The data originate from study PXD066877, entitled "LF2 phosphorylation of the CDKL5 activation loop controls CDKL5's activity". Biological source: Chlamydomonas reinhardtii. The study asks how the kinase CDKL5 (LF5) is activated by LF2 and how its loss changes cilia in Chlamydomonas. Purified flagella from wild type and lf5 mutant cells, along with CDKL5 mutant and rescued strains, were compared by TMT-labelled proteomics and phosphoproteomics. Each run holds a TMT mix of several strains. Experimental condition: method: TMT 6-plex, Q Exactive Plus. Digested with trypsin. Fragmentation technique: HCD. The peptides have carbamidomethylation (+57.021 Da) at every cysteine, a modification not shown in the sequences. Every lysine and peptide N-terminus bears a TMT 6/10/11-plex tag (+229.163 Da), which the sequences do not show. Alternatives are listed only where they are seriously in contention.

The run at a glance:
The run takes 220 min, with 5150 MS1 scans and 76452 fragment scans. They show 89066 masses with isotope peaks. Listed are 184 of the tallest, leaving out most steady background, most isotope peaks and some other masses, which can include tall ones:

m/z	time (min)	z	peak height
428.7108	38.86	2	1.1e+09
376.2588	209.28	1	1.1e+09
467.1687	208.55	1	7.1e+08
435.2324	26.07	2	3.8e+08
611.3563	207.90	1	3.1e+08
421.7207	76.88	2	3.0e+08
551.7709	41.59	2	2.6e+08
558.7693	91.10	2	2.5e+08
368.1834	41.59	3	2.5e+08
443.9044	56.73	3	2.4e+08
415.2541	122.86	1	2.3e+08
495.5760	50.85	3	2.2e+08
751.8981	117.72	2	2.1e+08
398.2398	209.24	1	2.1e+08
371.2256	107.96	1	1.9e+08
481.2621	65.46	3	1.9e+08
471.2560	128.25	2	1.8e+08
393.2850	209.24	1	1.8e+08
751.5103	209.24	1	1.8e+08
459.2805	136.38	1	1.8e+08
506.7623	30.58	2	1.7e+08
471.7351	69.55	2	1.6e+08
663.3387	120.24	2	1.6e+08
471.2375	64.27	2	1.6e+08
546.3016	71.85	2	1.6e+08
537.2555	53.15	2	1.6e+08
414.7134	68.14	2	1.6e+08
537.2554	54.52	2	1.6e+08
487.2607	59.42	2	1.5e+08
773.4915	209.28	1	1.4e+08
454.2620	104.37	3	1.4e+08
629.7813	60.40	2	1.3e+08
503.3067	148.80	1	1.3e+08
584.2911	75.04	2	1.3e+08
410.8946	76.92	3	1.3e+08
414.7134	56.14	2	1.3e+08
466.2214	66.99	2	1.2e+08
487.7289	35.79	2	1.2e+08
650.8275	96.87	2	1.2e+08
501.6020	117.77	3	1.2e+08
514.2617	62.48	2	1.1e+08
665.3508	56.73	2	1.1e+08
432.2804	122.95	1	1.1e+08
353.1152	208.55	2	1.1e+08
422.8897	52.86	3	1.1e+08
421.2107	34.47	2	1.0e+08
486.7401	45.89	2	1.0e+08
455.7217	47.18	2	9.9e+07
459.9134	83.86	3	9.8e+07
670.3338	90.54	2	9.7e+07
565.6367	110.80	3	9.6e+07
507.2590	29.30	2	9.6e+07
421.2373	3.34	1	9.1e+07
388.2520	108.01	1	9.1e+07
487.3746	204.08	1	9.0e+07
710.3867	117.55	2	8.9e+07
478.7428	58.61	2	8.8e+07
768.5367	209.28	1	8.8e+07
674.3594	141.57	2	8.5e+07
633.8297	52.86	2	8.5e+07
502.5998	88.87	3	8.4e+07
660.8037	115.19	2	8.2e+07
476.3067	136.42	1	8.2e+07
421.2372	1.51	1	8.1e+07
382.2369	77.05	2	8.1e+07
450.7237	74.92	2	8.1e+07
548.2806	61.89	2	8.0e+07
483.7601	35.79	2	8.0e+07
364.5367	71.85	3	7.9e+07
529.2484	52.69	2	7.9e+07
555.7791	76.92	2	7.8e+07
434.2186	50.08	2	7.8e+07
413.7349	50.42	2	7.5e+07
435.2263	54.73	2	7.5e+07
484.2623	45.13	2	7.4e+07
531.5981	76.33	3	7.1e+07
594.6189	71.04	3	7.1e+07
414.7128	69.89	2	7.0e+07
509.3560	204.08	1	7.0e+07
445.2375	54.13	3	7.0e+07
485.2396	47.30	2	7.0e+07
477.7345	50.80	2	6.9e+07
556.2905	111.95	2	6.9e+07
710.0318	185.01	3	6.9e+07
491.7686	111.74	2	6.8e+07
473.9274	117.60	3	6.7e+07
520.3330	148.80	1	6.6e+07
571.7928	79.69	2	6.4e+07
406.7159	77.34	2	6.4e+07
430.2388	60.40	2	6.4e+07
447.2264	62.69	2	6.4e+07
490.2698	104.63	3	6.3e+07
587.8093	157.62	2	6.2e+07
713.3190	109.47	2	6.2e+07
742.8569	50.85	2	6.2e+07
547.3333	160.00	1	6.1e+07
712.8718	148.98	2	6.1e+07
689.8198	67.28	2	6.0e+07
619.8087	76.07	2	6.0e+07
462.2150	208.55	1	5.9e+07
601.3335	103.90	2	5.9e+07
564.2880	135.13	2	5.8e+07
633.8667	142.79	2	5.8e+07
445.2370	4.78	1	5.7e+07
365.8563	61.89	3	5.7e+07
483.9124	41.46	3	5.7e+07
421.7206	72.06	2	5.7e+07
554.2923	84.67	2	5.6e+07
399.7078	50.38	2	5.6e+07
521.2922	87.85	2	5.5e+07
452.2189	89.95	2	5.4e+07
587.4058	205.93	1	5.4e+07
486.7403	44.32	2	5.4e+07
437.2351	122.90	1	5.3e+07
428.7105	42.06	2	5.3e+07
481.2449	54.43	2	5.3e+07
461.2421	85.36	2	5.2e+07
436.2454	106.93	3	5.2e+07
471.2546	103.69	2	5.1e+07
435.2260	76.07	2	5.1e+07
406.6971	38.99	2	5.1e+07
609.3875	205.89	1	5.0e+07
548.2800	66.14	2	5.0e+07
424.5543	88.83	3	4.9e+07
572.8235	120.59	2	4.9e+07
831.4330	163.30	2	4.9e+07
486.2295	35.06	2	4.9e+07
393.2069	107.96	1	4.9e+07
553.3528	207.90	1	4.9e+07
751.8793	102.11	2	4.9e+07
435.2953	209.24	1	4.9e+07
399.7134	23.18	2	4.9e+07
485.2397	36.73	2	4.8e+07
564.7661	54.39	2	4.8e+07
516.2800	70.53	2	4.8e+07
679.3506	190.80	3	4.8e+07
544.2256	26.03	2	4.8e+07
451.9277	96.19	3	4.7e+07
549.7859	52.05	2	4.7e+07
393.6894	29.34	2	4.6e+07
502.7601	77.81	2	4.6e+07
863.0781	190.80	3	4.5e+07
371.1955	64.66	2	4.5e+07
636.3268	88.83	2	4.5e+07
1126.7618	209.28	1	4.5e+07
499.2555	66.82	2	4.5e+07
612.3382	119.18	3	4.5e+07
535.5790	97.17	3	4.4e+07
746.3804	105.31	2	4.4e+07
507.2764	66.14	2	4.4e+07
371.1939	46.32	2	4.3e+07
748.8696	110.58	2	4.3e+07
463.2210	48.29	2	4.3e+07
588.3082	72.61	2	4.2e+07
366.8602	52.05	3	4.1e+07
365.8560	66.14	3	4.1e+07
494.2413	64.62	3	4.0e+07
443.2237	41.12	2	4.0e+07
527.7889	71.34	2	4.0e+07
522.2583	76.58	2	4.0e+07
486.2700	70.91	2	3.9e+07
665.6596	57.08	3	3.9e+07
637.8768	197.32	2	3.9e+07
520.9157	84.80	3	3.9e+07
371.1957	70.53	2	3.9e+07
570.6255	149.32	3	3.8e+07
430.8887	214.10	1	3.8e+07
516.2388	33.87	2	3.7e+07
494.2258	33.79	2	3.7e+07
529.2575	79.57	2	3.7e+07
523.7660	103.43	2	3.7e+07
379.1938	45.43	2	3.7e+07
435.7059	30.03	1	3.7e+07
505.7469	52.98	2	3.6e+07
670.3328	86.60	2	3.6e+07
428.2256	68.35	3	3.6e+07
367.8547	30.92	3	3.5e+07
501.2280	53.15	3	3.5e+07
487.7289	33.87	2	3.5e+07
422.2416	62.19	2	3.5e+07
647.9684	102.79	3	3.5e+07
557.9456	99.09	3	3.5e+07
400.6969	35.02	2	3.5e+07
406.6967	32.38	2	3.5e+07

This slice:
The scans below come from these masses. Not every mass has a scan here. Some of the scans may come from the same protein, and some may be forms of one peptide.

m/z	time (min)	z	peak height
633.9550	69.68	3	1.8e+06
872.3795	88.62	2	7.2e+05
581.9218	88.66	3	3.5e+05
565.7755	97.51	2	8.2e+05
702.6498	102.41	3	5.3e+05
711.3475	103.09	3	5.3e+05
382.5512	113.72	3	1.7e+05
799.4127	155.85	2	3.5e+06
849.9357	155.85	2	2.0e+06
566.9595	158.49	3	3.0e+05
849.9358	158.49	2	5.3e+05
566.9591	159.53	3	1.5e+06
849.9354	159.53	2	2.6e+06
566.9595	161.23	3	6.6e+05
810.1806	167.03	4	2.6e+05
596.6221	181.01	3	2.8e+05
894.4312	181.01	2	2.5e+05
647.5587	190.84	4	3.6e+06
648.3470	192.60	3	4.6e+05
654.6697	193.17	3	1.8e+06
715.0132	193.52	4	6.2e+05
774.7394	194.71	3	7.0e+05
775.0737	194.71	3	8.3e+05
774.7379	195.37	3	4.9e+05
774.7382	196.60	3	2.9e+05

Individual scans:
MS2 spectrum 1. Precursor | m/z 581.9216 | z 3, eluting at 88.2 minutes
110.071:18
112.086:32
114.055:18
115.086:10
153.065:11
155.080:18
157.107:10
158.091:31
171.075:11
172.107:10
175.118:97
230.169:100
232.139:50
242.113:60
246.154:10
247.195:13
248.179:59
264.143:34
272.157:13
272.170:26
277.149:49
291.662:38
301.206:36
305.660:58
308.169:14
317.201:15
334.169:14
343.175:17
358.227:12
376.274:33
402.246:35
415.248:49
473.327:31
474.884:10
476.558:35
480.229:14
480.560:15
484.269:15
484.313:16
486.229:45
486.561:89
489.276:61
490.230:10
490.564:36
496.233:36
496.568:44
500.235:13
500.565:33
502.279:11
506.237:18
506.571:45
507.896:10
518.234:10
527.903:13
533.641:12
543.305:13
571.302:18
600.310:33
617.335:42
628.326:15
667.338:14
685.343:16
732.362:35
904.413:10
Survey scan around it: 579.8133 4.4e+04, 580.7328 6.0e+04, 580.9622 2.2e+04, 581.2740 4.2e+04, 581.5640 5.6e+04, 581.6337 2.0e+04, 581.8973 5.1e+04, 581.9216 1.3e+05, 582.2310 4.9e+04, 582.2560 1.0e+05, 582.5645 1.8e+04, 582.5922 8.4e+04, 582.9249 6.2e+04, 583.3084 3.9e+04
Candidate peptides:
1. AGGSS[Phospho]GGGGDDQSGLGR (90%)
2. AGGS[Phospho]SGGGGDDQSGLGR (10%)
From: VWFA domain-containing protein (CHLRE_12g500550v5, A0A2K3D393)
Peak identities under the best match: immonium R-NH3 = 112.086, y1-H2O = 157.107, y1-NH3 = 158.091, y1 = 175.118, tag ion = 230.169, y2 = 232.139, b1 = 301.206, b2 = 358.227, y4 = 402.246, b3 = 415.248, b4-H2O = 484.269, y5 = 489.276, b4 = 502.279, b5-H3PO4 = 571.302, y6-NH3 = 600.310, y6 = 617.335, b6-H3PO4 = 628.326, b7-H3PO4 = 685.343, y7 = 732.362, y9 = 904.413

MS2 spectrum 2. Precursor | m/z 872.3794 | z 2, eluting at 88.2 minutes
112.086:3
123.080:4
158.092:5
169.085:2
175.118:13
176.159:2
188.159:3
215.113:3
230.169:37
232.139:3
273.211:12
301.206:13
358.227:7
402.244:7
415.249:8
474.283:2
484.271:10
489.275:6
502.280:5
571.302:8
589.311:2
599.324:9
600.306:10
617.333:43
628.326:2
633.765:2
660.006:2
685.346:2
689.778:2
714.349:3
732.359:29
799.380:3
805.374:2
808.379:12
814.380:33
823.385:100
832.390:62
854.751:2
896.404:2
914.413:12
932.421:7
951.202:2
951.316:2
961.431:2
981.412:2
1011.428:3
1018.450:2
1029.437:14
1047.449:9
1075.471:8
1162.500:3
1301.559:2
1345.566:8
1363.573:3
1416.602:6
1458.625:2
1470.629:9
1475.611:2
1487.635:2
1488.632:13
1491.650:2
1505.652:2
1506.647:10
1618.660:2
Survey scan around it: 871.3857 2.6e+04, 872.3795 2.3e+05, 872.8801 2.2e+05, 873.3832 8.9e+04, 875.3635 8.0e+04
The same neutral mass as scan 1, at another charge and at about the same time. Recurring here: scan 1's b3, b4, y1, y2, y4, y5, y6 and y7.
Candidate peptides:
1. AGGSS[Phospho]GGGGDDQSGLGR (60%)
2. AGGS[Phospho]SGGGGDDQSGLGR (40%)
From: VWFA domain-containing protein (CHLRE_12g500550v5, A0A2K3D393)
Peak identities under the best match: immonium R-NH3 = 112.086, y1-NH3 = 158.092, y1 = 175.118, y2-NH3 = 215.113, tag ion = 230.169, y2 = 232.139, a1 = 273.211, b1 = 301.206, b2 = 358.227, y4 = 402.244, b3 = 415.249, a4 = 474.283, b4-H2O = 484.271, y5 = 489.275, b4 = 502.280, b5-H3PO4 = 571.302, y6-H2O = 599.324, y6-NH3 = 600.306, y6 = 617.333, b6-H3PO4 = 628.326, b7-H3PO4 = 685.346, y7-H2O = 714.349, y7 = 732.359, b9-H3PO4 = 799.380, precursor-H3PO4 2+ = 823.385, b10-H3PO4 = 914.413, y10 = 961.431, y11 = 1018.450, b11-H3PO4 = 1029.437, y12 = 1075.471, b14-H3PO4 = 1301.559, y16-H3PO4 = 1345.566

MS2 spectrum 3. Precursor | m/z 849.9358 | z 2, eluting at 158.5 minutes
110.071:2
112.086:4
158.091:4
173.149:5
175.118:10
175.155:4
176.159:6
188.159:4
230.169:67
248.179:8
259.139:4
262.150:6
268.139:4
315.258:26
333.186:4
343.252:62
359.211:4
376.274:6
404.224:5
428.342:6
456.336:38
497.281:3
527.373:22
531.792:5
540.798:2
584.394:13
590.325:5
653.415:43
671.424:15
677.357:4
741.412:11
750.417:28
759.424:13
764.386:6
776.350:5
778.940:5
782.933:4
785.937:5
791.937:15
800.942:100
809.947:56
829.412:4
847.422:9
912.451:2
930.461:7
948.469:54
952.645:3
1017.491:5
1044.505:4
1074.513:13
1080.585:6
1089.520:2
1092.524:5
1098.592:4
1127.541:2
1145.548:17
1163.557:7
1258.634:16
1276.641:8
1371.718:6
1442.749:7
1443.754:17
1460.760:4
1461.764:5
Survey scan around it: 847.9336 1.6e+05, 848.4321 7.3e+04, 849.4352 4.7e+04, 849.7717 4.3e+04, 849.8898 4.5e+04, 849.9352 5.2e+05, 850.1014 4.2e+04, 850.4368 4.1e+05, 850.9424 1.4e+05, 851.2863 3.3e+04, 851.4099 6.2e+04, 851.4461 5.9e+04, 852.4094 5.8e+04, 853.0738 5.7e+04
Candidate peptides:
1. LLAGS[Phospho]PSSSSVAGRT (90%)
2. LLAGSPS[Phospho]SSSVAGRT (10%)
From: Cilia- and flagella-associated protein 43 (CHLRE_16g691440v5, A0A2K3CWA0)
Peak identities under the best match: immonium R-NH3 = 112.086, tag ion = 230.169, y2-NH3 = 259.139, a1 = 315.258, y3 = 333.186, b1 = 343.252, y4 = 404.224, a2 = 428.342, b2 = 456.336, b3 = 527.373, b4 = 584.394, y6 = 590.325, b5-H3PO4 = 653.415, y7 = 677.357, b14-H3PO4 2+ = 741.412, y8 = 764.386, precursor-H3PO4 2+ = 800.942, y10-H2O = 930.461, y10 = 948.469, y11-H3PO4 = 1017.491, y12-H3PO4 = 1074.513, b10-H3PO4 = 1098.592, y13-H3PO4 = 1145.548, y14-H3PO4 = 1258.634

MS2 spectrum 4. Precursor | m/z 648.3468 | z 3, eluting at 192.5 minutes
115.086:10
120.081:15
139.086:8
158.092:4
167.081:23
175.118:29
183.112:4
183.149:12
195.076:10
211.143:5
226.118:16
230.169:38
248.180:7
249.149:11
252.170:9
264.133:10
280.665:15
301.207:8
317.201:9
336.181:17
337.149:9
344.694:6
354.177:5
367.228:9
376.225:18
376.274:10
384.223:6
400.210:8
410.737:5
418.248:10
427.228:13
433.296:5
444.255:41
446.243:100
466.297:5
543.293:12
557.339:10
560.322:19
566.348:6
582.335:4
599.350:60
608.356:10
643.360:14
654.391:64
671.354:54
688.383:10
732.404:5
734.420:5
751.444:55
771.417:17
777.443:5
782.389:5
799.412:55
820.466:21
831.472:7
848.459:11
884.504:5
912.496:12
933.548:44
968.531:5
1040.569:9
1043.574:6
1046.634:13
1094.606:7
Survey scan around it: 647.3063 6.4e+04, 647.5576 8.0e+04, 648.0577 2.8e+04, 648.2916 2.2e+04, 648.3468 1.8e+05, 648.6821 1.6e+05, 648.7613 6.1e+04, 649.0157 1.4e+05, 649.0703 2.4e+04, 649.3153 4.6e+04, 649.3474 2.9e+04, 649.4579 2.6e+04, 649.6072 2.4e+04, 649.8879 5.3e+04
Candidate peptides:
1. SEPQQLLS[Phospho]PPLPTAR (99%)
From: VIT domain-containing protein (CHLRE_06g297800v5, A0A2K3DQQ3)
Peak identities: y1-NH3 = 158.092, y1 = 175.118, int(PL-CO) = 183.149, int(PL) = 211.143, int(PQ) = 226.118, tag ion = 230.169, b1 = 317.201, int(PQQ) = 354.177, y7 2+ = 376.225, y8-H3PO4 2+ = 410.737, a2 = 418.248, y4-NH3 = 427.228, y4 = 444.255, b2 = 446.243, b3 = 543.293, y5 = 557.339, a4 = 643.360, y6 = 654.391, b4 = 671.354, y7-NH3 = 734.420, y7 = 751.444, a5 = 771.417, b5-NH3 = 782.389, b5 = 799.412, y8-H3PO4 = 820.466, a6 = 884.504, b6 = 912.496, y9-H3PO4 = 933.548, y10-H3PO4 = 1046.634, b8-H3PO4 = 1094.606

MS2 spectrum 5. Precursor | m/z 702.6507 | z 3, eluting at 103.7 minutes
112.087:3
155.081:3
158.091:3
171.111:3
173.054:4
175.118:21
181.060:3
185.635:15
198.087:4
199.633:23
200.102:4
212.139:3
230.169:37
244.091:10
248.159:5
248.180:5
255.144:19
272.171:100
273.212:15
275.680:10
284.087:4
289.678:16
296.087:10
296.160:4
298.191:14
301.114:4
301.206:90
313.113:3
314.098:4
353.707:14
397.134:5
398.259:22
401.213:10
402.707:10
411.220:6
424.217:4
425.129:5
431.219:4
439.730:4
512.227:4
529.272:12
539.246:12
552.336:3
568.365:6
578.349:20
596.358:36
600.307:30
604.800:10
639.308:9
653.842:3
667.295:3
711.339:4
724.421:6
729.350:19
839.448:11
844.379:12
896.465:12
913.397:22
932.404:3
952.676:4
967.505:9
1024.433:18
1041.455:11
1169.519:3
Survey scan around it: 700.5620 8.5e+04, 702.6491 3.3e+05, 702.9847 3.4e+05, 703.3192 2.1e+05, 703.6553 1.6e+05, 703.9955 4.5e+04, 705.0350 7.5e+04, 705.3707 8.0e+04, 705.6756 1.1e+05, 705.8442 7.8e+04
Candidate peptides:
1. APPTQDGAQS[Phospho]DEAQEPR (99%)
From: VIT domain-containing protein (CHLRE_06g297800v5, A0A2K3DQQ3)
Peak identities: immonium R-NH3 = 112.087, y1-NH3 = 158.091, int(DG) = 173.054, y1 = 175.118, int(AQ) = 200.102, tag ion = 230.169, int(QD) = 244.091, y2-NH3 = 255.144, y2 = 272.171, a1 = 273.212, int(PPT) = 296.160, int(QDG) = 301.114, b1 = 301.206, b2 = 398.259, y3 = 401.213, int(PPTQ) = 424.217, y4 = 529.272, int(PPTQD) = 539.246, a4 = 568.365, b4-H2O = 578.349, b4 = 596.358, y5 = 600.307, y6-H2O = 711.339, b5 = 724.421, y6 = 729.350, b6 = 839.448, y7 = 844.379, b7 = 896.465, y8-H3PO4 = 913.397, b8 = 967.505, y9-H3PO4 = 1041.455, y11-H3PO4 = 1169.519

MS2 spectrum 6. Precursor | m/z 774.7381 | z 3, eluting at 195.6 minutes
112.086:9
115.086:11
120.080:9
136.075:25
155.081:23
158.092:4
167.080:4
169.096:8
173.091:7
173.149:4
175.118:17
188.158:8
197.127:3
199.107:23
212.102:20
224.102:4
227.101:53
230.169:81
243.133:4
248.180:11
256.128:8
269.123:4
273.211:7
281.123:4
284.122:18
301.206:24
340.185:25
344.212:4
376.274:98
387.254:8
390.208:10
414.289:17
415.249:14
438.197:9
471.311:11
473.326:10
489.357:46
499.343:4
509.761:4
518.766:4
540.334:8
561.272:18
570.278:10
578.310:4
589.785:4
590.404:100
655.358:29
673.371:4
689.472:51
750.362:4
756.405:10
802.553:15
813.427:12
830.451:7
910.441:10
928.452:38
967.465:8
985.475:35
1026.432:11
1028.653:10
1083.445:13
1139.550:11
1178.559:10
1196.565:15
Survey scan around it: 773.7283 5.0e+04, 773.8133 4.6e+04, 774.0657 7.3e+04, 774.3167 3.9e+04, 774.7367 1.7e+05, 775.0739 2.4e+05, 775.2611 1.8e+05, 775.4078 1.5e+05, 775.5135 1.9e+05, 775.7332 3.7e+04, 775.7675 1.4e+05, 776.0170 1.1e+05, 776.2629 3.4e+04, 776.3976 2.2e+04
Candidate peptides:
1. ALGSDT[Phospho]GDGPGGPELVTIK (70%)
2. ALGS[Phospho]DTGDGPGGPELVTIK (25%)
From: Cilia- and flagella-associated protein 43 (CHLRE_16g691440v5, A0A2K3CWA0)
Peak identities under the best match: int(GP) = 155.081, int(PE-CO) = 199.107, int(GPG) = 212.102, int(PE) = 227.101, tag ion = 230.169, int(EL) = 243.133, int(GPGG) = 269.123, a1 = 273.211, int(GPE) = 284.122, b1 = 301.206, int(PEL) = 340.185, y1 = 376.274, b2 = 414.289, int(PGGPE) = 438.197, b3 = 471.311, y2 = 489.357, b4-H2O = 540.334, y3 = 590.404, b5-H2O = 655.358, b5 = 673.371, y4 = 689.472, b6-H3PO4 = 756.405, y5 = 802.553, b7-H3PO4 = 813.427, b8-H3PO4 = 928.452, b9-H3PO4 = 985.475, b8 = 1026.432, y7 = 1028.653, b9 = 1083.445, b11-H3PO4 = 1139.550, b12-H3PO4 = 1196.565

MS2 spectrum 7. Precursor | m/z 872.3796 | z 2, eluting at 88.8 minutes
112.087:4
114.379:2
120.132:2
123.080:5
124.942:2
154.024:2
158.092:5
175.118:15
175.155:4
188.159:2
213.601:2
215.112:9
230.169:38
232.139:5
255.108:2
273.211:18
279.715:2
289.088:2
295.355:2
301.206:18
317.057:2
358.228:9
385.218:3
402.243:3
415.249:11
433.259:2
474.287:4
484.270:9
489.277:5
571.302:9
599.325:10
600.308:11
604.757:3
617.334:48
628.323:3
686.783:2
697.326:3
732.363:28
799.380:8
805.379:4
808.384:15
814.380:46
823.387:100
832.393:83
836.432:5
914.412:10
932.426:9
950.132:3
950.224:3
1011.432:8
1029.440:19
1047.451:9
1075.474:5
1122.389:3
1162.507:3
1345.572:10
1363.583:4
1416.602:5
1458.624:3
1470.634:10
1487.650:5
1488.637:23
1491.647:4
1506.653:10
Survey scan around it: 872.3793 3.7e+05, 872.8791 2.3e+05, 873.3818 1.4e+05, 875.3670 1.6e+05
Same neutral mass as scan 1, in a different charge state. A modification may sit on another residue here, which would move the fragments between the two sites. Recurring here: scan 1's b2, b3, y1, y2, y4, y5, y6 and y7.
Candidate peptides:
1. AGGS[Phospho]SGGGGDDQSGLGR (95%)
From: VWFA domain-containing protein (CHLRE_12g500550v5, A0A2K3D393)
Peak identities: immonium R-NH3 = 112.087, y1-NH3 = 158.092, y1 = 175.118, y2-NH3 = 215.112, tag ion = 230.169, y2 = 232.139, a1 = 273.211, b1 = 301.206, b2 = 358.228, y4-NH3 = 385.218, y4 = 402.243, b3 = 415.249, b4-H3PO4 = 484.270, y5 = 489.277, b5-H3PO4 = 571.302, y6-H2O = 599.325, y6-NH3 = 600.308, y6 = 617.334, b6-H3PO4 = 628.323, y7 = 732.363, b9-H3PO4 = 799.380, precursor-H3PO4 2+ = 823.387, b10-H3PO4 = 914.412, b11-H3PO4 = 1029.440, y12 = 1075.474, y13 = 1162.507, y16-H3PO4 = 1345.572

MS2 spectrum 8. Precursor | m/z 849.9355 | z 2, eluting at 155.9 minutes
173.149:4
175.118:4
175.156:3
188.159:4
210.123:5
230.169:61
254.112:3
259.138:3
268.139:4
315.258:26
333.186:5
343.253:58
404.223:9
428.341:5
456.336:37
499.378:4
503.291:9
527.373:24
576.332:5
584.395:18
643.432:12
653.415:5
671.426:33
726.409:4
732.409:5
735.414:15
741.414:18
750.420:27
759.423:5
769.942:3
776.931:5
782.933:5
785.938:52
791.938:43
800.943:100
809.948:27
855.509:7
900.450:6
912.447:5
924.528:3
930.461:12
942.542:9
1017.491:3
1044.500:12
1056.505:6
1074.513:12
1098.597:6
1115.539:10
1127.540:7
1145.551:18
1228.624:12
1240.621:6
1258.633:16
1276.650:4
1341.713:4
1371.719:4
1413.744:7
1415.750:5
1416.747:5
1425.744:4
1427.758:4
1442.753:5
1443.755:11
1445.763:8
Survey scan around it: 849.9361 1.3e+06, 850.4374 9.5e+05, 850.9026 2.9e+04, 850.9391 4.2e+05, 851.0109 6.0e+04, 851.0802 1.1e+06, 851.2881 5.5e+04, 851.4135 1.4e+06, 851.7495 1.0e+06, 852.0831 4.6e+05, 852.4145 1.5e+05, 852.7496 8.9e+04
The same precursor as scan 3, but 3 min earlier. A modification may sit on another residue here, which would move the fragments between the two sites. The peaks in common include that scan's b1, b2, b3, b4, y3 and y4.
Candidate peptides:
1. LLAGSPSSSS[Phospho]VAGRT (75%)
2. LLAGSPSSS[Phospho]SVAGRT (20%)
From: Cilia- and flagella-associated protein 43 (CHLRE_16g691440v5, A0A2K3CWA0)
Peak identities under the best match: tag ion = 230.169, y2-NH3 = 259.138, a1 = 315.258, y3 = 333.186, b1 = 343.253, y4 = 404.223, a2 = 428.341, b2 = 456.336, a3 = 499.378, y5 = 503.291, b3 = 527.373, b4 = 584.395, a5 = 643.432, b5-H2O = 653.415, b5 = 671.426, b14-H3PO4 2+ = 741.414, precursor-H3PO4 2+ = 800.943, b7 = 855.509, b8-H2O = 924.528, y10-H3PO4 = 930.461, b8 = 942.542, y11-H3PO4 = 1017.491, y12-H3PO4 = 1074.513, b10-H3PO4 = 1098.597, y13-H3PO4 = 1145.551, y14-H3PO4 = 1258.633

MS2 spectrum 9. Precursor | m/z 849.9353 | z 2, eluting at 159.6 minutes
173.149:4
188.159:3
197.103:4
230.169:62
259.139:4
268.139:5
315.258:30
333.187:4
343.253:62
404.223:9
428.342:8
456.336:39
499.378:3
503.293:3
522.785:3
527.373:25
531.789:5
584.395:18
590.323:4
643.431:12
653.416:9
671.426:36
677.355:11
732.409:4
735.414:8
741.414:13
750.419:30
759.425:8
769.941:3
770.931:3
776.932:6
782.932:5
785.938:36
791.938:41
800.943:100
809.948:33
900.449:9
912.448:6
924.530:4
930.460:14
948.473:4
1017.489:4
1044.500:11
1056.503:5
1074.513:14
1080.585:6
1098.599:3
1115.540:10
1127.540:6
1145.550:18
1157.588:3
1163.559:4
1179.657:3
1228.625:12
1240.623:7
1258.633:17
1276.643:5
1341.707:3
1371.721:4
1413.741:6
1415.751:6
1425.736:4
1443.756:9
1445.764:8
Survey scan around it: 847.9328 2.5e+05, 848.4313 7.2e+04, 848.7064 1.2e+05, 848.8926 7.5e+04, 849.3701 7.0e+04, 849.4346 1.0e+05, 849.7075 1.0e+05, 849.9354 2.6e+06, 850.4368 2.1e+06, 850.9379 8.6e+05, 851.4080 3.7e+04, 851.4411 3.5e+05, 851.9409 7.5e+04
The same precursor as scan 3. A modification may sit on another residue here, which would move the fragments between the two sites. The peaks in common include that scan's b1, b2, b3, b4, y3, y4, y6 and y7.
Candidate peptides:
1. LLAGSPSS[Phospho]SSVAGRT (55%)
2. LLAGSPS[Phospho]SSSVAGRT (35%)
3. LLAGS[Phospho]PSSSSVAGRT (10%)
From: Cilia- and flagella-associated protein 43 (CHLRE_16g691440v5, A0A2K3CWA0)
Peak identities under the best match: tag ion = 230.169, y2-NH3 = 259.139, a1 = 315.258, y3 = 333.187, b1 = 343.253, y4 = 404.223, a2 = 428.342, b2 = 456.336, a3 = 499.378, y5 = 503.293, b3 = 527.373, b4 = 584.395, y6 = 590.323, a5 = 643.431, b5-H2O = 653.416, b5 = 671.426, y7 = 677.355, b14-H3PO4 2+ = 741.414, precursor-H3PO4 2+ = 800.943, b8-H3PO4 = 924.530, y10-H3PO4 = 930.460, y11-H3PO4 = 1017.489, y12-H3PO4 = 1074.513, b10-H3PO4 = 1098.599, y13-H3PO4 = 1145.550, y14-H3PO4 = 1258.633

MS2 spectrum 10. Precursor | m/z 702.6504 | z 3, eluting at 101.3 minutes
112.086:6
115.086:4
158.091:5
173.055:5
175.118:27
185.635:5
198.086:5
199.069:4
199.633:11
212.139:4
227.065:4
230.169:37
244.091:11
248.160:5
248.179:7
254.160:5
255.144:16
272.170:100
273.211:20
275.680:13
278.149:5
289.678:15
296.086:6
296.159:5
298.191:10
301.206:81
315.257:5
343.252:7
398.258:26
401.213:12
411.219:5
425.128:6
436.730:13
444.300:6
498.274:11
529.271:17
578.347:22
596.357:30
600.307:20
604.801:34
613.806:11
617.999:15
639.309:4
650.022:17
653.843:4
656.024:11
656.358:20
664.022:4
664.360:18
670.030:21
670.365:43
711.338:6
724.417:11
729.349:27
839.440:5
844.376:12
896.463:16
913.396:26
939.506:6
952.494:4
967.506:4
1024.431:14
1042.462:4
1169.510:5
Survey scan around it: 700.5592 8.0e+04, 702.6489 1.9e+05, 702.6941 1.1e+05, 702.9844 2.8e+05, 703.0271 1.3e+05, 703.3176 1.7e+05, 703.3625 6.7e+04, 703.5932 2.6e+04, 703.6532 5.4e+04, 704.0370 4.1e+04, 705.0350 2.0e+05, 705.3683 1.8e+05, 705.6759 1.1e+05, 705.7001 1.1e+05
Same precursor as scan 5, but 2 min earlier. The peaks in common include that scan's b8, y1, y2, y3, y4, y5, y6 and y7.
Candidate peptides:
1. APPTQDGAQS[Phospho]DEAQEPR (99%)
From: VIT domain-containing protein (CHLRE_06g297800v5, A0A2K3DQQ3)
Peak identities: immonium R-NH3 = 112.086, y1-NH3 = 158.091, int(DG) = 173.055, y1 = 175.118, tag ion = 230.169, int(QD) = 244.091, y2-H2O = 254.160, y2-NH3 = 255.144, y2 = 272.170, a1 = 273.211, int(PPT-H2O) = 278.149, int(PPT) = 296.159, b1 = 301.206, b2 = 398.258, y3 = 401.213, y4 = 529.271, b4-H2O = 578.347, b4 = 596.357, y5 = 600.307, y6-H2O = 711.338, b5 = 724.417, y6 = 729.349, b6 = 839.440, y7 = 844.376, b7 = 896.463, y8-H3PO4 = 913.396, a8 = 939.506, b8 = 967.506, y11-H3PO4 = 1169.510

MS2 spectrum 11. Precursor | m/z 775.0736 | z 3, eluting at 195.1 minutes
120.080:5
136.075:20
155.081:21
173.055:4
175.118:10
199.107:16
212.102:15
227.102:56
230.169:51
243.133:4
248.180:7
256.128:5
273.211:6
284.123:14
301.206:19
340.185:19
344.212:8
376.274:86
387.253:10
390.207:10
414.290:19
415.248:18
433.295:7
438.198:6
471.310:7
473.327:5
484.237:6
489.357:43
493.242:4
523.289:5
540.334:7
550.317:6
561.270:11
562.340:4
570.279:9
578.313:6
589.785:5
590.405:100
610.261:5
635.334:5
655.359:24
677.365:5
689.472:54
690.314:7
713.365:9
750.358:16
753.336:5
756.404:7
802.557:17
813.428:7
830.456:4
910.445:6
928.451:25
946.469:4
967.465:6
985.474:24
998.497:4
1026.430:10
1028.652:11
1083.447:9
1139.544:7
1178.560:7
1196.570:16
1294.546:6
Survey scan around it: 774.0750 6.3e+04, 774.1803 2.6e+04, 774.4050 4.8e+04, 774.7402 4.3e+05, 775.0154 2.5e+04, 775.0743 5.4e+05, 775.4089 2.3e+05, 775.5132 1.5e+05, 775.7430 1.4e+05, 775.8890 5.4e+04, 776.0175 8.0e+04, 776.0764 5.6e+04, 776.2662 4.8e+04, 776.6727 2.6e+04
Candidate peptides:
1. ALGS[Phospho]DTGDGPGGPELVTIK selected as M+1 (98%)
From: Cilia- and flagella-associated protein 43 (CHLRE_16g691440v5, A0A2K3CWA0)
Peak identities: int(GP) = 155.081, int(GD) = 173.055, int(PE-CO) = 199.107, int(GPG) = 212.102, int(PE) = 227.102, tag ion = 230.169, int(EL) = 243.133, a1 = 273.211, int(GPE) = 284.123, b1 = 301.206, int(PEL) = 340.185, y1 = 376.274, b2 = 414.290, int(PGGPE) = 438.198, b3 = 471.310, y2 = 489.357, b4-H3PO4 = 540.334, y3 = 590.405, b5-H3PO4 = 655.359, y4 = 689.472, b5 = 753.336, b6-H3PO4 = 756.404, y5 = 802.557, b7-H3PO4 = 813.428, b8-H3PO4 = 928.451, b9-H3PO4 = 985.474, b8 = 1026.430, y7 = 1028.652, b9 = 1083.447, b11-H3PO4 = 1139.544, b12-H3PO4 = 1196.570, b12 = 1294.546

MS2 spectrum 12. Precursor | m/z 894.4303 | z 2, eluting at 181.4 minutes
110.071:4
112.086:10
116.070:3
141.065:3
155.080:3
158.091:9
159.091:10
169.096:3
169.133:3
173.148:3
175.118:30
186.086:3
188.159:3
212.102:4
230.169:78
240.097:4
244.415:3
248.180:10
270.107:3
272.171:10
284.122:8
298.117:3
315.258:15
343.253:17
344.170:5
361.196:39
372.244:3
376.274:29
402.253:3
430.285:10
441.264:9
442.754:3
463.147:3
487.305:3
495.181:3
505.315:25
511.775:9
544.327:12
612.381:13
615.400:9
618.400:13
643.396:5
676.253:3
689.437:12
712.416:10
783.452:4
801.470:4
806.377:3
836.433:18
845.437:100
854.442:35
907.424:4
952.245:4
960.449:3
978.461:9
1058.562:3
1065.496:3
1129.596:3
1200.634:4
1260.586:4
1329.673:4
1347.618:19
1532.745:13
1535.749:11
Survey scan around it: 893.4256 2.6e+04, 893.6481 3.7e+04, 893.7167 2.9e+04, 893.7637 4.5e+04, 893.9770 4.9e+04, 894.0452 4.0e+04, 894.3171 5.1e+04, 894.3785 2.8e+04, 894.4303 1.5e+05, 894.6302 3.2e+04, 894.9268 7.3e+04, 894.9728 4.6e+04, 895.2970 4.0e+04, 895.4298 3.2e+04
Candidate peptides:
1. LSNVS[Phospho]ATSSAAEWR (99%)
From: VIT domain-containing protein (CHLRE_06g297800v5, A0A2K3DQQ3)
Peak identities: immonium R-NH3 = 112.086, y1-NH3 = 158.091, immonium W = 159.091, y1 = 175.118, tag ion = 230.169, a1 = 315.258, b1 = 343.253, y2-NH3 = 344.170, y2 = 361.196, b2 = 430.285, b3 = 544.327, a4 = 615.400, b4 = 643.396, b5-H3PO4 = 712.416, b6-H3PO4 = 783.452, y7 = 806.377, precursor-H3PO4 2+ = 845.437, y8 = 907.424, y9-H2O = 960.449, y9 = 978.461, b9-H3PO4 = 1058.562, b10-H3PO4 = 1129.596, b11-H3PO4 = 1200.634, y12-H3PO4 = 1260.586, b12-H3PO4 = 1329.673, y13-H3PO4 = 1347.618

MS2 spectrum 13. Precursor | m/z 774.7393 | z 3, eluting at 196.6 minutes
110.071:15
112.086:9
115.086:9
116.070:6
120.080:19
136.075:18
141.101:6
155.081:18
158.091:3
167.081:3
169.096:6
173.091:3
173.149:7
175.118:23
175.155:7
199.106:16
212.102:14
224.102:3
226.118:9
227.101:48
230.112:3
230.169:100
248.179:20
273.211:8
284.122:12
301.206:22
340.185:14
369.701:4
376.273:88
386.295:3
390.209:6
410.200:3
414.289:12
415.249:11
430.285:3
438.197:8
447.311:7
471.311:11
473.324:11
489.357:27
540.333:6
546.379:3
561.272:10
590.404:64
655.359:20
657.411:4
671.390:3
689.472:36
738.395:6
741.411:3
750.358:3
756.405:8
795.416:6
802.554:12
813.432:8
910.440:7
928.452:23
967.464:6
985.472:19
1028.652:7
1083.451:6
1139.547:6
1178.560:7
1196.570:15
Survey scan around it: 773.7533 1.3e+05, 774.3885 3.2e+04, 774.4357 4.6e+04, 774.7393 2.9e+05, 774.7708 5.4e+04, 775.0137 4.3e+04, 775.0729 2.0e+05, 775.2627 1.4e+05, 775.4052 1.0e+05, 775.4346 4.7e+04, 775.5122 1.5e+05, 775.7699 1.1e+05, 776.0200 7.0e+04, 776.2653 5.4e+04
Candidate peptides:
1. ALGS[Phospho]DTGDGPGGPELVTIK (85%)
2. ALGSDT[Phospho]GDGPGGPELVTIK (15%)
From: Cilia- and flagella-associated protein 43 (CHLRE_16g691440v5, A0A2K3CWA0)
Peak identities under the best match: int(GP) = 155.081, int(PE-CO) = 199.106, int(GPG) = 212.102, int(PE) = 227.101, tag ion = 230.169, a1 = 273.211, int(GPE) = 284.122, b1 = 301.206, int(PEL) = 340.185, y1 = 376.273, a2 = 386.295, b2 = 414.289, int(PGGPE) = 438.197, b3 = 471.311, y2 = 489.357, b4-H3PO4 = 540.333, y3 = 590.404, b5-H3PO4 = 655.359, y4 = 689.472, b6-H3PO4 = 756.405, y5 = 802.554, b7-H3PO4 = 813.432, b8-H3PO4 = 928.452, b9-H3PO4 = 985.472, y7 = 1028.652, b9 = 1083.451, b11-H3PO4 = 1139.547, b12-H3PO4 = 1196.570

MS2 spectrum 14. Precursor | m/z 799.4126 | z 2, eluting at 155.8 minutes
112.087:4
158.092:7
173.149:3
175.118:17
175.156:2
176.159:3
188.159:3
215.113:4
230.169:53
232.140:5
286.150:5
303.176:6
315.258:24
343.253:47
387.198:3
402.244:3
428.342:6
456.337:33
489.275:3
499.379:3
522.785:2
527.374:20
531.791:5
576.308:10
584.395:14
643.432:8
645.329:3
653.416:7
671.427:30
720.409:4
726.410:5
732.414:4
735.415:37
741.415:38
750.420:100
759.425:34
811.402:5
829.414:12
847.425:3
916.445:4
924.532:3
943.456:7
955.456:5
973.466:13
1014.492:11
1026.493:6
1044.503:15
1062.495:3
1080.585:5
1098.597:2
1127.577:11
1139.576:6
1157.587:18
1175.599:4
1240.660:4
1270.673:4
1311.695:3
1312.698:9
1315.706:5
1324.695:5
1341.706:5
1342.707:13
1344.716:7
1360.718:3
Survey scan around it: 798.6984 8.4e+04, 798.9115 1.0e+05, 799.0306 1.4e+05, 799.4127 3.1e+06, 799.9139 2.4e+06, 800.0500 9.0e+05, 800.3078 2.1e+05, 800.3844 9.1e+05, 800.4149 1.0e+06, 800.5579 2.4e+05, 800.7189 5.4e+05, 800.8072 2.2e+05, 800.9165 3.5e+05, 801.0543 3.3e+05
Relative to scan 3, this peptide measures about 101.05 Da lighter. Shared peaks include scan 3's b1, b2, b3 and b4. Shifted by that mass: scan 3's y3 to 232.140 (y2 here), y4 to 303.176 (y3 here), y6 to 489.275 (y5 here), y7 to 576.308 (y6 here).
Candidate peptides:
1. LLAGSPSS[Phospho]SSVAGR (70%)
2. LLAGSPS[Phospho]SSSVAGR (20%)
From: Cilia- and flagella-associated protein 43 (CHLRE_16g691440v5, A0A2K3CWA0)
Peak identities under the best match: immonium R-NH3 = 112.087, y1-NH3 = 158.092, y1 = 175.118, y2-NH3 = 215.113, tag ion = 230.169, y2 = 232.140, y3-NH3 = 286.150, y3 = 303.176, a1 = 315.258, b1 = 343.253, y4 = 402.244, a2 = 428.342, b2 = 456.337, y5 = 489.275, a3 = 499.379, b3 = 527.374, y6 = 576.308, b4 = 584.395, a5 = 643.432, y7-H3PO4 = 645.329, b5-H2O = 653.416, b5 = 671.427, precursor-H3PO4 2+ = 750.420, y9-H3PO4 = 829.414, y10-H3PO4 = 916.445, b8-H3PO4 = 924.532, y11-H3PO4 = 973.466, y12-H3PO4 = 1044.503, b10-H3PO4 = 1098.597, y13-H3PO4 = 1157.587

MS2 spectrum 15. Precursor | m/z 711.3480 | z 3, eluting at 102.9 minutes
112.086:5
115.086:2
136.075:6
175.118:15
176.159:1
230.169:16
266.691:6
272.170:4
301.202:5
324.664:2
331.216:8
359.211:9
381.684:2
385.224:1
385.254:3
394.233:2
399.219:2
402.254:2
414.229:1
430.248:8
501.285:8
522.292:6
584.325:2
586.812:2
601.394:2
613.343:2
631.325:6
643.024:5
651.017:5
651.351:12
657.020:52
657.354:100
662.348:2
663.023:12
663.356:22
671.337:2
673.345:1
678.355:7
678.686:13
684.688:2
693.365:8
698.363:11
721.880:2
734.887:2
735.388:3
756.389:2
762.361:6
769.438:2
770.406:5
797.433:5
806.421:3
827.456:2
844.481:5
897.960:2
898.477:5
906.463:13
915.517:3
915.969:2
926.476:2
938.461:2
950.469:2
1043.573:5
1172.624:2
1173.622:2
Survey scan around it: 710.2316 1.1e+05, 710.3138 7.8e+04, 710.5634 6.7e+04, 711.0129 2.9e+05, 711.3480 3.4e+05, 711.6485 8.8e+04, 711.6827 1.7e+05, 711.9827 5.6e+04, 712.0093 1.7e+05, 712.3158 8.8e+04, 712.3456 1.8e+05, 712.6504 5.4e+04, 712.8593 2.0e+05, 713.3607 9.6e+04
Candidate peptides:
1. EAAM[Oxidation]GGVEGAAGGES[Phospho]KR selected as M+1 (99%)
From: Cilia- and flagella-associated protein 43 (CHLRE_16g691440v5, A0A2K3CWA0)
Peak identities: immonium R-NH3 = 112.086, y1 = 175.118, tag ion = 230.169, y2 2+ = 266.691, y3-H3PO4 2+ = 301.202, a1 = 331.216, b1 = 359.211, y5-H3PO4 2+ = 394.233, a2 = 402.254, b2 = 430.248, b3 = 501.285, y9-H3PO4 2+ = 522.292, b4-CH4SO = 584.325, y10-H3PO4 2+ = 586.812, y3-H3PO4 = 601.394, precursor-H3PO4 3+ = 678.355, precursor-H3PO4 3+ isotope = 678.686, y13-H3PO4 2+ = 693.365, b6-CH4SO = 698.363, b6 = 762.361, b7-CH4SO = 797.433, y6-H3PO4 = 844.481, y7-H3PO4 = 915.517, b8-CH4SO = 926.476, y9-H3PO4 = 1043.573, y10-H3PO4 = 1172.624, y10-H3PO4 isotope = 1173.622

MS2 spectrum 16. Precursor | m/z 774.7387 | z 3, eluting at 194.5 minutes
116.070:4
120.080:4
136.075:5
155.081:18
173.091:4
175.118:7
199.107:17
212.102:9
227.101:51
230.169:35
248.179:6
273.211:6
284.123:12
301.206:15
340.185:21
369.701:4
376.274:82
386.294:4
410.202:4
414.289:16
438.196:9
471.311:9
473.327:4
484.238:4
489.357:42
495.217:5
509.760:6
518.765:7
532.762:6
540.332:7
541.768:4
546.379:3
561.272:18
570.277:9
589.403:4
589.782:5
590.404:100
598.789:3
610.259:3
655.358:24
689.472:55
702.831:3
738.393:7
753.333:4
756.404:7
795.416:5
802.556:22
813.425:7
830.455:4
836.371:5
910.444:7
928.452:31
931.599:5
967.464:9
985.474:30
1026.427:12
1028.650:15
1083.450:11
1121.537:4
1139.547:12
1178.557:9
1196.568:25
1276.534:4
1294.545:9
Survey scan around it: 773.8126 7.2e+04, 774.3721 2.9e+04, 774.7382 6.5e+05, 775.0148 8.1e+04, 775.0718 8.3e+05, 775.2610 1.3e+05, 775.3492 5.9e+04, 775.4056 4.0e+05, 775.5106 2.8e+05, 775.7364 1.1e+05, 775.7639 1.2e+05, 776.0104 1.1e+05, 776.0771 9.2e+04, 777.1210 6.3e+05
The same precursor as scan 13, but 2 min earlier. Shared peaks include scan 13's b3, b9, y1, y2, y3, y4, y5 and y7.
Candidate peptides:
1. ALGS[Phospho]DTGDGPGGPELVTIK (99%)
From: Cilia- and flagella-associated protein 43 (CHLRE_16g691440v5, A0A2K3CWA0)
Peak identities: int(GP) = 155.081, int(PE-CO) = 199.107, int(GPG) = 212.102, int(PE) = 227.101, tag ion = 230.169, a1 = 273.211, int(GPE) = 284.123, b1 = 301.206, int(PEL) = 340.185, y1 = 376.274, a2 = 386.294, b2 = 414.289, int(PGGPE) = 438.196, b3 = 471.311, y2 = 489.357, b4-H3PO4 = 540.332, y3 = 590.404, b5-H3PO4 = 655.358, y4 = 689.472, b5 = 753.333, b6-H3PO4 = 756.404, y5 = 802.556, b7-H3PO4 = 813.425, b6-H2O = 836.371, b8-H3PO4 = 928.452, y6 = 931.599, b9-H3PO4 = 985.474, b8 = 1026.427, y7 = 1028.650, b9 = 1083.450, b11-H3PO4 = 1139.547, b12-H3PO4 = 1196.568, b12-H2O = 1276.534, b12 = 1294.545

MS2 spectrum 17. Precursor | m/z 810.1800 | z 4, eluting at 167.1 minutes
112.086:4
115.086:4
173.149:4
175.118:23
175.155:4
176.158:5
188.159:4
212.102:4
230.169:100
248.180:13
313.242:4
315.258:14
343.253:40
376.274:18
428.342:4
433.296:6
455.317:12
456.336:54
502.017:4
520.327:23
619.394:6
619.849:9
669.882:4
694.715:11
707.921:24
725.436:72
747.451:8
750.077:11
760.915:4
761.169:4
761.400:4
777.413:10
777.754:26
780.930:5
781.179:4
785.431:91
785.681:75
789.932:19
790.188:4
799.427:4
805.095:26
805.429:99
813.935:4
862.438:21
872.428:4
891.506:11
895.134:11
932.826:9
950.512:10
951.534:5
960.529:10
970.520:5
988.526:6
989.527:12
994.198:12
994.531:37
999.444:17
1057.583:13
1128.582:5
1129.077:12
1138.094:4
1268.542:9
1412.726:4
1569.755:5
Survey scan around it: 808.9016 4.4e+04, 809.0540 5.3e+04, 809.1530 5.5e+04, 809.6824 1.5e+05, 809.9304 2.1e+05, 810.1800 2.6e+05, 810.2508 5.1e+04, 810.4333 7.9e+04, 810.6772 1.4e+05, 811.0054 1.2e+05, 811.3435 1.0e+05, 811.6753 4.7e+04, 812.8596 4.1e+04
Candidate peptides:
1. LLPGDVREEGAGGGADKPS[Phospho]GSGAVSGK selected as M+2 (95%)
From: Cilia- and flagella-associated protein 43 (CHLRE_16g691440v5, A0A2K3CWA0)
Peak identities: immonium R-NH3 = 112.086, tag ion = 230.169, a1 = 315.258, b1 = 343.253, y1 = 376.274, a2 = 428.342, y2 = 433.296, int(KP) = 455.317, b2 = 456.336, y3 = 520.327, y4 = 619.394, b9 2+ = 619.849, y11-H3PO4 2+ = 707.921, b5 = 725.436, y6 = 747.451, b16 2+ = 862.438, y8 = 891.506, y18-H3PO4 2+ = 950.512, y9-H3PO4 = 960.529, y10-H3PO4 = 1057.583

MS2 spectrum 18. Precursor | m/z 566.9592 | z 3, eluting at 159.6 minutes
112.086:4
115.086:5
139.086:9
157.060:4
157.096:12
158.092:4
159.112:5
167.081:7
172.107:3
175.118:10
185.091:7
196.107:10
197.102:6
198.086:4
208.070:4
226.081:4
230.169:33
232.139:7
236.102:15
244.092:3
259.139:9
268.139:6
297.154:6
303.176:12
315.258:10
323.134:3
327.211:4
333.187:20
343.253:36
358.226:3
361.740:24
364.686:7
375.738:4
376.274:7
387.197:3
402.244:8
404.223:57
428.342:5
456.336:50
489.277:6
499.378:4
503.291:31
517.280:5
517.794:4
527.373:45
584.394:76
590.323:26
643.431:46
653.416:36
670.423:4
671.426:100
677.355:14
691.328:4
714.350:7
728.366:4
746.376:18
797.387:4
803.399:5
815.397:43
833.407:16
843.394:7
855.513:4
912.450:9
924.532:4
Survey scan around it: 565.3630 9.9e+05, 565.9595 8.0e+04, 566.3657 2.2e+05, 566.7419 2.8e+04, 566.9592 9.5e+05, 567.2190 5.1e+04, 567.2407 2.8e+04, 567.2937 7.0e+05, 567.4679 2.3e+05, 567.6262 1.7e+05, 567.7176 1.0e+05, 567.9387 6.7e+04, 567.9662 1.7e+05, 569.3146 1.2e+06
The same neutral mass as scan 3, at another charge. A modification may sit on another residue here, which would move the fragments between the two sites. Recurring here: that scan's b1, b2, b3, b4, y3, y4, y6 and y7.
Candidate peptides:
1. LLAGSPSS[Phospho]SSVAGRT (90%)
From: Cilia- and flagella-associated protein 43 (CHLRE_16g691440v5, A0A2K3CWA0)
Peak identities: immonium R-NH3 = 112.086, int(SP-CO) = 157.096, y3-H2O 2+ = 158.092, int(SP-H2O) = 167.081, int(SP) = 185.091, tag ion = 230.169, y2-NH3 = 259.139, a1 = 315.258, y3 = 333.187, b1 = 343.253, y4-NH3 = 387.197, y4 = 404.223, a2 = 428.342, b2 = 456.336, a3 = 499.378, y5 = 503.291, b3 = 527.373, b4 = 584.394, y6 = 590.323, a5 = 643.431, b5-H2O = 653.416, b5 = 671.426, y7 = 677.355, y8-H3PO4 = 746.376, y9-H3PO4 = 833.407, b7 = 855.513, b8-H3PO4 = 924.532

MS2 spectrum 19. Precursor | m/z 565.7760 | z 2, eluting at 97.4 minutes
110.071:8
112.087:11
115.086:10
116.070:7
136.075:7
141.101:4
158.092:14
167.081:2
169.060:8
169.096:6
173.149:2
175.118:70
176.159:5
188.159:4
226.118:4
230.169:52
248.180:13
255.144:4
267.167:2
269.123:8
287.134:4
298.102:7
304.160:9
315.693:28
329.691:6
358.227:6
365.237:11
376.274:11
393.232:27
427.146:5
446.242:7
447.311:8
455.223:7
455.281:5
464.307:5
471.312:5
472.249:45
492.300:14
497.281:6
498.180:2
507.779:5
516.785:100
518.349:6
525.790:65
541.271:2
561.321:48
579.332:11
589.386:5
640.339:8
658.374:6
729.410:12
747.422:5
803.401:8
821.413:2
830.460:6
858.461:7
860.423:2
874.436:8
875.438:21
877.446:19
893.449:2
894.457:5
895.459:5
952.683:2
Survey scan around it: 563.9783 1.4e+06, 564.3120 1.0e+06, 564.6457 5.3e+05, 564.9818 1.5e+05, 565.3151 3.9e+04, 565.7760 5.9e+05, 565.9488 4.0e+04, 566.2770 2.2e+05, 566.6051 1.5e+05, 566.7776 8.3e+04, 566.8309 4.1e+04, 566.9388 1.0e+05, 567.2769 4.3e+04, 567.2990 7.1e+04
Candidate peptides:
1. YVS[Phospho]PAER (95%)
From: Cilia- and flagella-associated protein 43 (CHLRE_16g691440v5, A0A2K3CWA0)
Peak identities: immonium R-NH3 = 112.087, immonium Y = 136.075, int(PA-CO) = 141.101, y1-NH3 = 158.092, int(PA) = 169.096, y1 = 175.118, tag ion = 230.169, y2-NH3 = 287.134, y2 = 304.160, a1 = 365.237, b1 = 393.232, y4-NH3 = 455.223, a2 = 464.307, y4 = 472.249, b2 = 492.300, precursor-H3PO4 2+ = 516.785, y5-H3PO4 = 541.271, b3-H3PO4 = 561.321, y6-H3PO4 = 640.339, b4-H3PO4 = 658.374, b5-H3PO4 = 729.410

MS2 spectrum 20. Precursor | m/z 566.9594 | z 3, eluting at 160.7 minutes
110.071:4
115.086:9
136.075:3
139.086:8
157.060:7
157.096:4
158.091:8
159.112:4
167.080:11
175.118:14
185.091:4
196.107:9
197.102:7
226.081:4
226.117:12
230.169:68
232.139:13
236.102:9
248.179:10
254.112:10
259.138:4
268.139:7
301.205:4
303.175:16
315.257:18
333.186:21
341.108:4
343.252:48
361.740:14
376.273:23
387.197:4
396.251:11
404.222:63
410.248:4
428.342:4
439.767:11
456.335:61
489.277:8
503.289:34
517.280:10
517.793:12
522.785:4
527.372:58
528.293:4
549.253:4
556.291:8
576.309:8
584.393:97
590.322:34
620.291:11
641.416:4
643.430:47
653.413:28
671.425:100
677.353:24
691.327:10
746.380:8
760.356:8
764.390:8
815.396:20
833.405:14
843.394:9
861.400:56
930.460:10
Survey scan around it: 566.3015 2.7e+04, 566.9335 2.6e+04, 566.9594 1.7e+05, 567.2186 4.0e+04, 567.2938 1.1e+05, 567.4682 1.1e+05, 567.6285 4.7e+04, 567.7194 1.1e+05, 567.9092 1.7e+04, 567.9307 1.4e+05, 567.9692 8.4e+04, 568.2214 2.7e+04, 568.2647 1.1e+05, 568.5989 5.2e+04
Same precursor as scan 18. A modification may sit on another residue here, which would move the fragments between the two sites. The peaks in common include scan 18's b3, b4, b5, y3, y4, y5, y6 and y7.
Candidate peptides:
1. LLAGSPS[Phospho]SSSVAGRT (80%)
2. LLAGSPSS[Phospho]SSVAGRT (20%)
From: Cilia- and flagella-associated protein 43 (CHLRE_16g691440v5, A0A2K3CWA0)
Peak identities under the best match: int(SP-CO) = 157.096, y3-H2O 2+ = 158.091, int(SP-H2O) = 167.080, int(SP) = 185.091, tag ion = 230.169, y2-NH3 = 259.138, a1 = 315.257, y3 = 333.186, b1 = 343.252, y4-NH3 = 387.197, y4 = 404.222, a2 = 428.342, b2 = 456.335, y5 = 503.289, b3 = 527.372, b4 = 584.393, y6 = 590.322, a5 = 643.430, b5-H2O = 653.413, b5 = 671.425, y7 = 677.353, y8-H2O = 746.380, y8 = 764.390, y9-H3PO4 = 833.405, y10-H3PO4 = 930.460

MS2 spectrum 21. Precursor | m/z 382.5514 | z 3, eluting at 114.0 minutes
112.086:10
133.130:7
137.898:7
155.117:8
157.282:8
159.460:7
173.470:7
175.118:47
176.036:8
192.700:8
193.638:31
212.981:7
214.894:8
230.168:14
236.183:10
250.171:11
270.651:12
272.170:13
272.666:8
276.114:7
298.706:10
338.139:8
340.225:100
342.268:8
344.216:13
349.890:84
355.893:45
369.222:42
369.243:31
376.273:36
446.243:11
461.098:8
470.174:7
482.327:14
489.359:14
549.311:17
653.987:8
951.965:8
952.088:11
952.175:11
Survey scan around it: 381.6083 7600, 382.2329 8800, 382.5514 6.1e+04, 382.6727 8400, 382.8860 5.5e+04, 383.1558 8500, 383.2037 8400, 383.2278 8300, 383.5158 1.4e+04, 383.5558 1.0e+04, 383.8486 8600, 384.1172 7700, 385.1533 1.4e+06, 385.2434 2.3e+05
Candidate peptides:
1. RIPT[Phospho]PPR (90%)
From: Uncharacterized protein (CHLRE_09g389726v5, A0A2K3DE24)
Peak identities: immonium R-NH3 = 112.086, y1 = 175.118, b1 2+ = 193.638, tag ion = 230.168, y2 = 272.170, b3 2+ = 298.706, b4-H3PO4 2+ = 340.225, precursor-H3PO4 3+ = 349.890, y3 = 369.222, b2-NH3 = 482.327, y5-H3PO4 = 549.311

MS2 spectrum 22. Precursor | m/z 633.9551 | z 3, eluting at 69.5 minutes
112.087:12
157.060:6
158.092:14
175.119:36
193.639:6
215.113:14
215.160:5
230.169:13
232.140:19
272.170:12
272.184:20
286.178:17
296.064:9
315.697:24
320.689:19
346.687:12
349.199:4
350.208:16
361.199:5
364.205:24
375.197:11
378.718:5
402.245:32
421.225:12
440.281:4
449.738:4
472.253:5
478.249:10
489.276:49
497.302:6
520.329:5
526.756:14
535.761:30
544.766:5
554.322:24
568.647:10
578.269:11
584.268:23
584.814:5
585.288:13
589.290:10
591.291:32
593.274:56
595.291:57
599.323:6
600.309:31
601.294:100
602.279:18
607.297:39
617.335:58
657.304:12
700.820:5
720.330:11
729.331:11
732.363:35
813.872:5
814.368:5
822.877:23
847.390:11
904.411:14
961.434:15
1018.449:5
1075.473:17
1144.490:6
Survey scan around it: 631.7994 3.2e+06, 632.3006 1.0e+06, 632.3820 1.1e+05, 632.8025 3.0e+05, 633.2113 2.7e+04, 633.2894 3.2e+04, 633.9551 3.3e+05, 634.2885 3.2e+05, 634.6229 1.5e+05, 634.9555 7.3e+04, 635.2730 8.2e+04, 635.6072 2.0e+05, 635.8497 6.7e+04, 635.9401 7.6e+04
Compared with scan 7, the neutral mass is about 156.10 Da heavier. Shared peaks include that scan's y1, y2, y4, y5, y6, y7 and y12.
Candidate peptides:
1. RAGGS[Phospho]SGGGGDDQSGLGR (85%)
2. RAGGSS[Phospho]GGGGDDQSGLGR (15%)
From: VWFA domain-containing protein (CHLRE_12g500550v5, A0A2K3D393)
Peak identities under the best match: immonium R-NH3 = 112.087, y1-NH3 = 158.092, y1 = 175.119, b1 2+ = 193.639, y2-NH3 = 215.113, tag ion = 230.169, y2 = 232.140, b4 2+ = 286.178, b5-H3PO4 2+ = 320.689, b6-H3PO4 2+ = 364.205, y4 = 402.245, b8-H3PO4 2+ = 421.225, b2-NH3 = 440.281, b9-H3PO4 2+ = 449.738, y5-NH3 = 472.253, b10-H3PO4 2+ = 478.249, y5 = 489.276, b3-NH3 = 497.302, b11-H3PO4 2+ = 535.761, b4-NH3 = 554.322, b12-H3PO4 2+ = 593.274, y6-H2O = 599.323, y6-NH3 = 600.309, precursor-H3PO4 3+ = 601.294, y6 = 617.335, b13-H3PO4 2+ = 657.304, b14-H3PO4 2+ = 700.820, b15-H3PO4 2+ = 729.331, y7 = 732.363, y8 = 847.390, y9 = 904.411, y10 = 961.434, y11 = 1018.449, y12 = 1075.473, y13-H2O = 1144.490

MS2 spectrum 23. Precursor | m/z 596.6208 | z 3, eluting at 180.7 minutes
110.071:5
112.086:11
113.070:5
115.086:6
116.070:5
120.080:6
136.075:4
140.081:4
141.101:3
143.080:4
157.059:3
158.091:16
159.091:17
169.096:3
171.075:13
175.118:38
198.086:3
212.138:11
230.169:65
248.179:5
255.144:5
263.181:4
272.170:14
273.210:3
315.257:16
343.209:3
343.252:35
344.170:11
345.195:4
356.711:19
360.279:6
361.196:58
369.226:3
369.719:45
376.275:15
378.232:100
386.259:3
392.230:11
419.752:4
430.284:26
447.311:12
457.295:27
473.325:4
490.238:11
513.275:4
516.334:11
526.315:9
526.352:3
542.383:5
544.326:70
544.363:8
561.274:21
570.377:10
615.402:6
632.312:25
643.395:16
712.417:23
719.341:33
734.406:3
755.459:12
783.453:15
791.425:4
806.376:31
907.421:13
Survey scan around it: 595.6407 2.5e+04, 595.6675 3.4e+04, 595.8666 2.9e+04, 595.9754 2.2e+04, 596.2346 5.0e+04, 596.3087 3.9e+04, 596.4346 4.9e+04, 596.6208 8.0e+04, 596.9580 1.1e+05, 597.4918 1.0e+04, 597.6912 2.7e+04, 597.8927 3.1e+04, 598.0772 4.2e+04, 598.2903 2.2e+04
Same neutral mass as scan 12, at another charge. Recurring here: that scan's b1, b2, b3, b4, y1, y2, y7 and y8.
Candidate peptides:
1. LSNVS[Phospho]ATSSAAEWR (99%)
From: VIT domain-containing protein (CHLRE_06g297800v5, A0A2K3DQQ3)
Peak identities: immonium R-NH3 = 112.086, int(AA-CO) = 115.086, int(AA) = 143.080, y1-NH3 = 158.091, immonium W = 159.091, y1 = 175.118, tag ion = 230.169, a1 = 315.257, b1 = 343.252, y2-NH3 = 344.170, y2 = 361.196, b2 = 430.284, y3 = 490.238, a3 = 516.334, b3-H2O = 526.315, b3 = 544.326, y4 = 561.274, a4 = 615.402, y5 = 632.312, b4 = 643.395, b5-H3PO4 = 712.417, y6 = 719.341, b6-H3PO4 = 783.453, y7 = 806.376, y8 = 907.421

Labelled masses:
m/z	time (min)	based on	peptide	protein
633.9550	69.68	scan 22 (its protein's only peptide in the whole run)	RAGGS[Phospho]SGGGGDDQSGLGR (site uncertain)	VWFA domain-containing protein (A0A2K3D393) (rests on one peptide)
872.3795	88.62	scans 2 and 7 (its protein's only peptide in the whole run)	AGGS[Phospho]SGGGGDDQSGLGR	VWFA domain-containing protein (A0A2K3D393) (rests on one peptide)
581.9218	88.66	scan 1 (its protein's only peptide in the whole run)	AGGSS[Phospho]GGGGDDQSGLGR (site uncertain)	VWFA domain-containing protein (A0A2K3D393) (rests on one peptide)
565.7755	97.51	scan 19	YVS[Phospho]PAER	Cilia- and flagella-associated protein 43 (A0A2K3CWA0)
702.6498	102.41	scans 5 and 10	APPTQDGAQS[Phospho]DEAQEPR	VIT domain-containing protein (A0A2K3DQQ3)
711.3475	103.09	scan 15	EAAM[Oxidation]GGVEGAAGGES[Phospho]KR selected as M+1	Cilia- and flagella-associated protein 43 (A0A2K3CWA0)
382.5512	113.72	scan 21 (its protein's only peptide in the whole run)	RIPT[Phospho]PPR	Uncharacterized protein (A0A2K3DE24) (rests on one peptide)
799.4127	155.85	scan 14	LLAGSPSS[Phospho]SSVAGR (site uncertain)	Cilia- and flagella-associated protein 43 (A0A2K3CWA0)
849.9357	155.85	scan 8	LLAGSPSSSS[Phospho]VAGRT (site uncertain)	Cilia- and flagella-associated protein 43 (A0A2K3CWA0)
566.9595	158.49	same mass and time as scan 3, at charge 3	LLAGS[Phospho]PSSSSVAGRT (site uncertain)	Cilia- and flagella-associated protein 43 (A0A2K3CWA0)
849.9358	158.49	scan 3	LLAGS[Phospho]PSSSSVAGRT (site uncertain)	Cilia- and flagella-associated protein 43 (A0A2K3CWA0)
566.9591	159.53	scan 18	LLAGSPSS[Phospho]SSVAGRT	Cilia- and flagella-associated protein 43 (A0A2K3CWA0)
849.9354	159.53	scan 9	LLAGSPSS[Phospho]SSVAGRT (site uncertain)	Cilia- and flagella-associated protein 43 (A0A2K3CWA0)
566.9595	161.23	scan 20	LLAGSPS[Phospho]SSSVAGRT (site uncertain)	Cilia- and flagella-associated protein 43 (A0A2K3CWA0)
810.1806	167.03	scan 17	LLPGDVREEGAGGGADKPS[Phospho]GSGAVSGK selected as M+2	Cilia- and flagella-associated protein 43 (A0A2K3CWA0)
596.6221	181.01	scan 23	LSNVS[Phospho]ATSSAAEWR	VIT domain-containing protein (A0A2K3DQQ3)
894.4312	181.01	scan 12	LSNVS[Phospho]ATSSAAEWR	VIT domain-containing protein (A0A2K3DQQ3)
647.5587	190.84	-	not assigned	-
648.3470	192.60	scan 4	SEPQQLLS[Phospho]PPLPTAR	VIT domain-containing protein (A0A2K3DQQ3)
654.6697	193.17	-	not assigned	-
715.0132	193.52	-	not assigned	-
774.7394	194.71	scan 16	ALGS[Phospho]DTGDGPGGPELVTIK	Cilia- and flagella-associated protein 43 (A0A2K3CWA0)
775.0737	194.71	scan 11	ALGS[Phospho]DTGDGPGGPELVTIK selected as M+1	Cilia- and flagella-associated protein 43 (A0A2K3CWA0)
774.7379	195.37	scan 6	ALGSDT[Phospho]GDGPGGPELVTIK (site uncertain)	Cilia- and flagella-associated protein 43 (A0A2K3CWA0)
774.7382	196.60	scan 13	ALGS[Phospho]DTGDGPGGPELVTIK (site uncertain)	Cilia- and flagella-associated protein 43 (A0A2K3CWA0)

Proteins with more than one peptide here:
- Scans 1, 2, 7 and 22: 2 peptides of VWFA domain-containing protein (CHLRE_12g500550v5, A0A2K3D393). These scans cover residues 182-199 of its 838 residues.
- Scans 3, 6, 8, 9, 11, 13, 14, 15, 16, 17, 18, 19 and 20: 6 peptides of Cilia- and flagella-associated protein 43 (CHLRE_16g691440v5, A0A2K3CWA0). These scans cover residues 89-115, 652-670, 866-882, 1206-1212 and 1936-1950 of its 1950 residues.
- Scans 4, 5, 10, 12 and 23: 3 peptides of VIT domain-containing protein (CHLRE_06g297800v5, A0A2K3DQQ3). These scans cover residues 2449-2494 of its 2699 residues.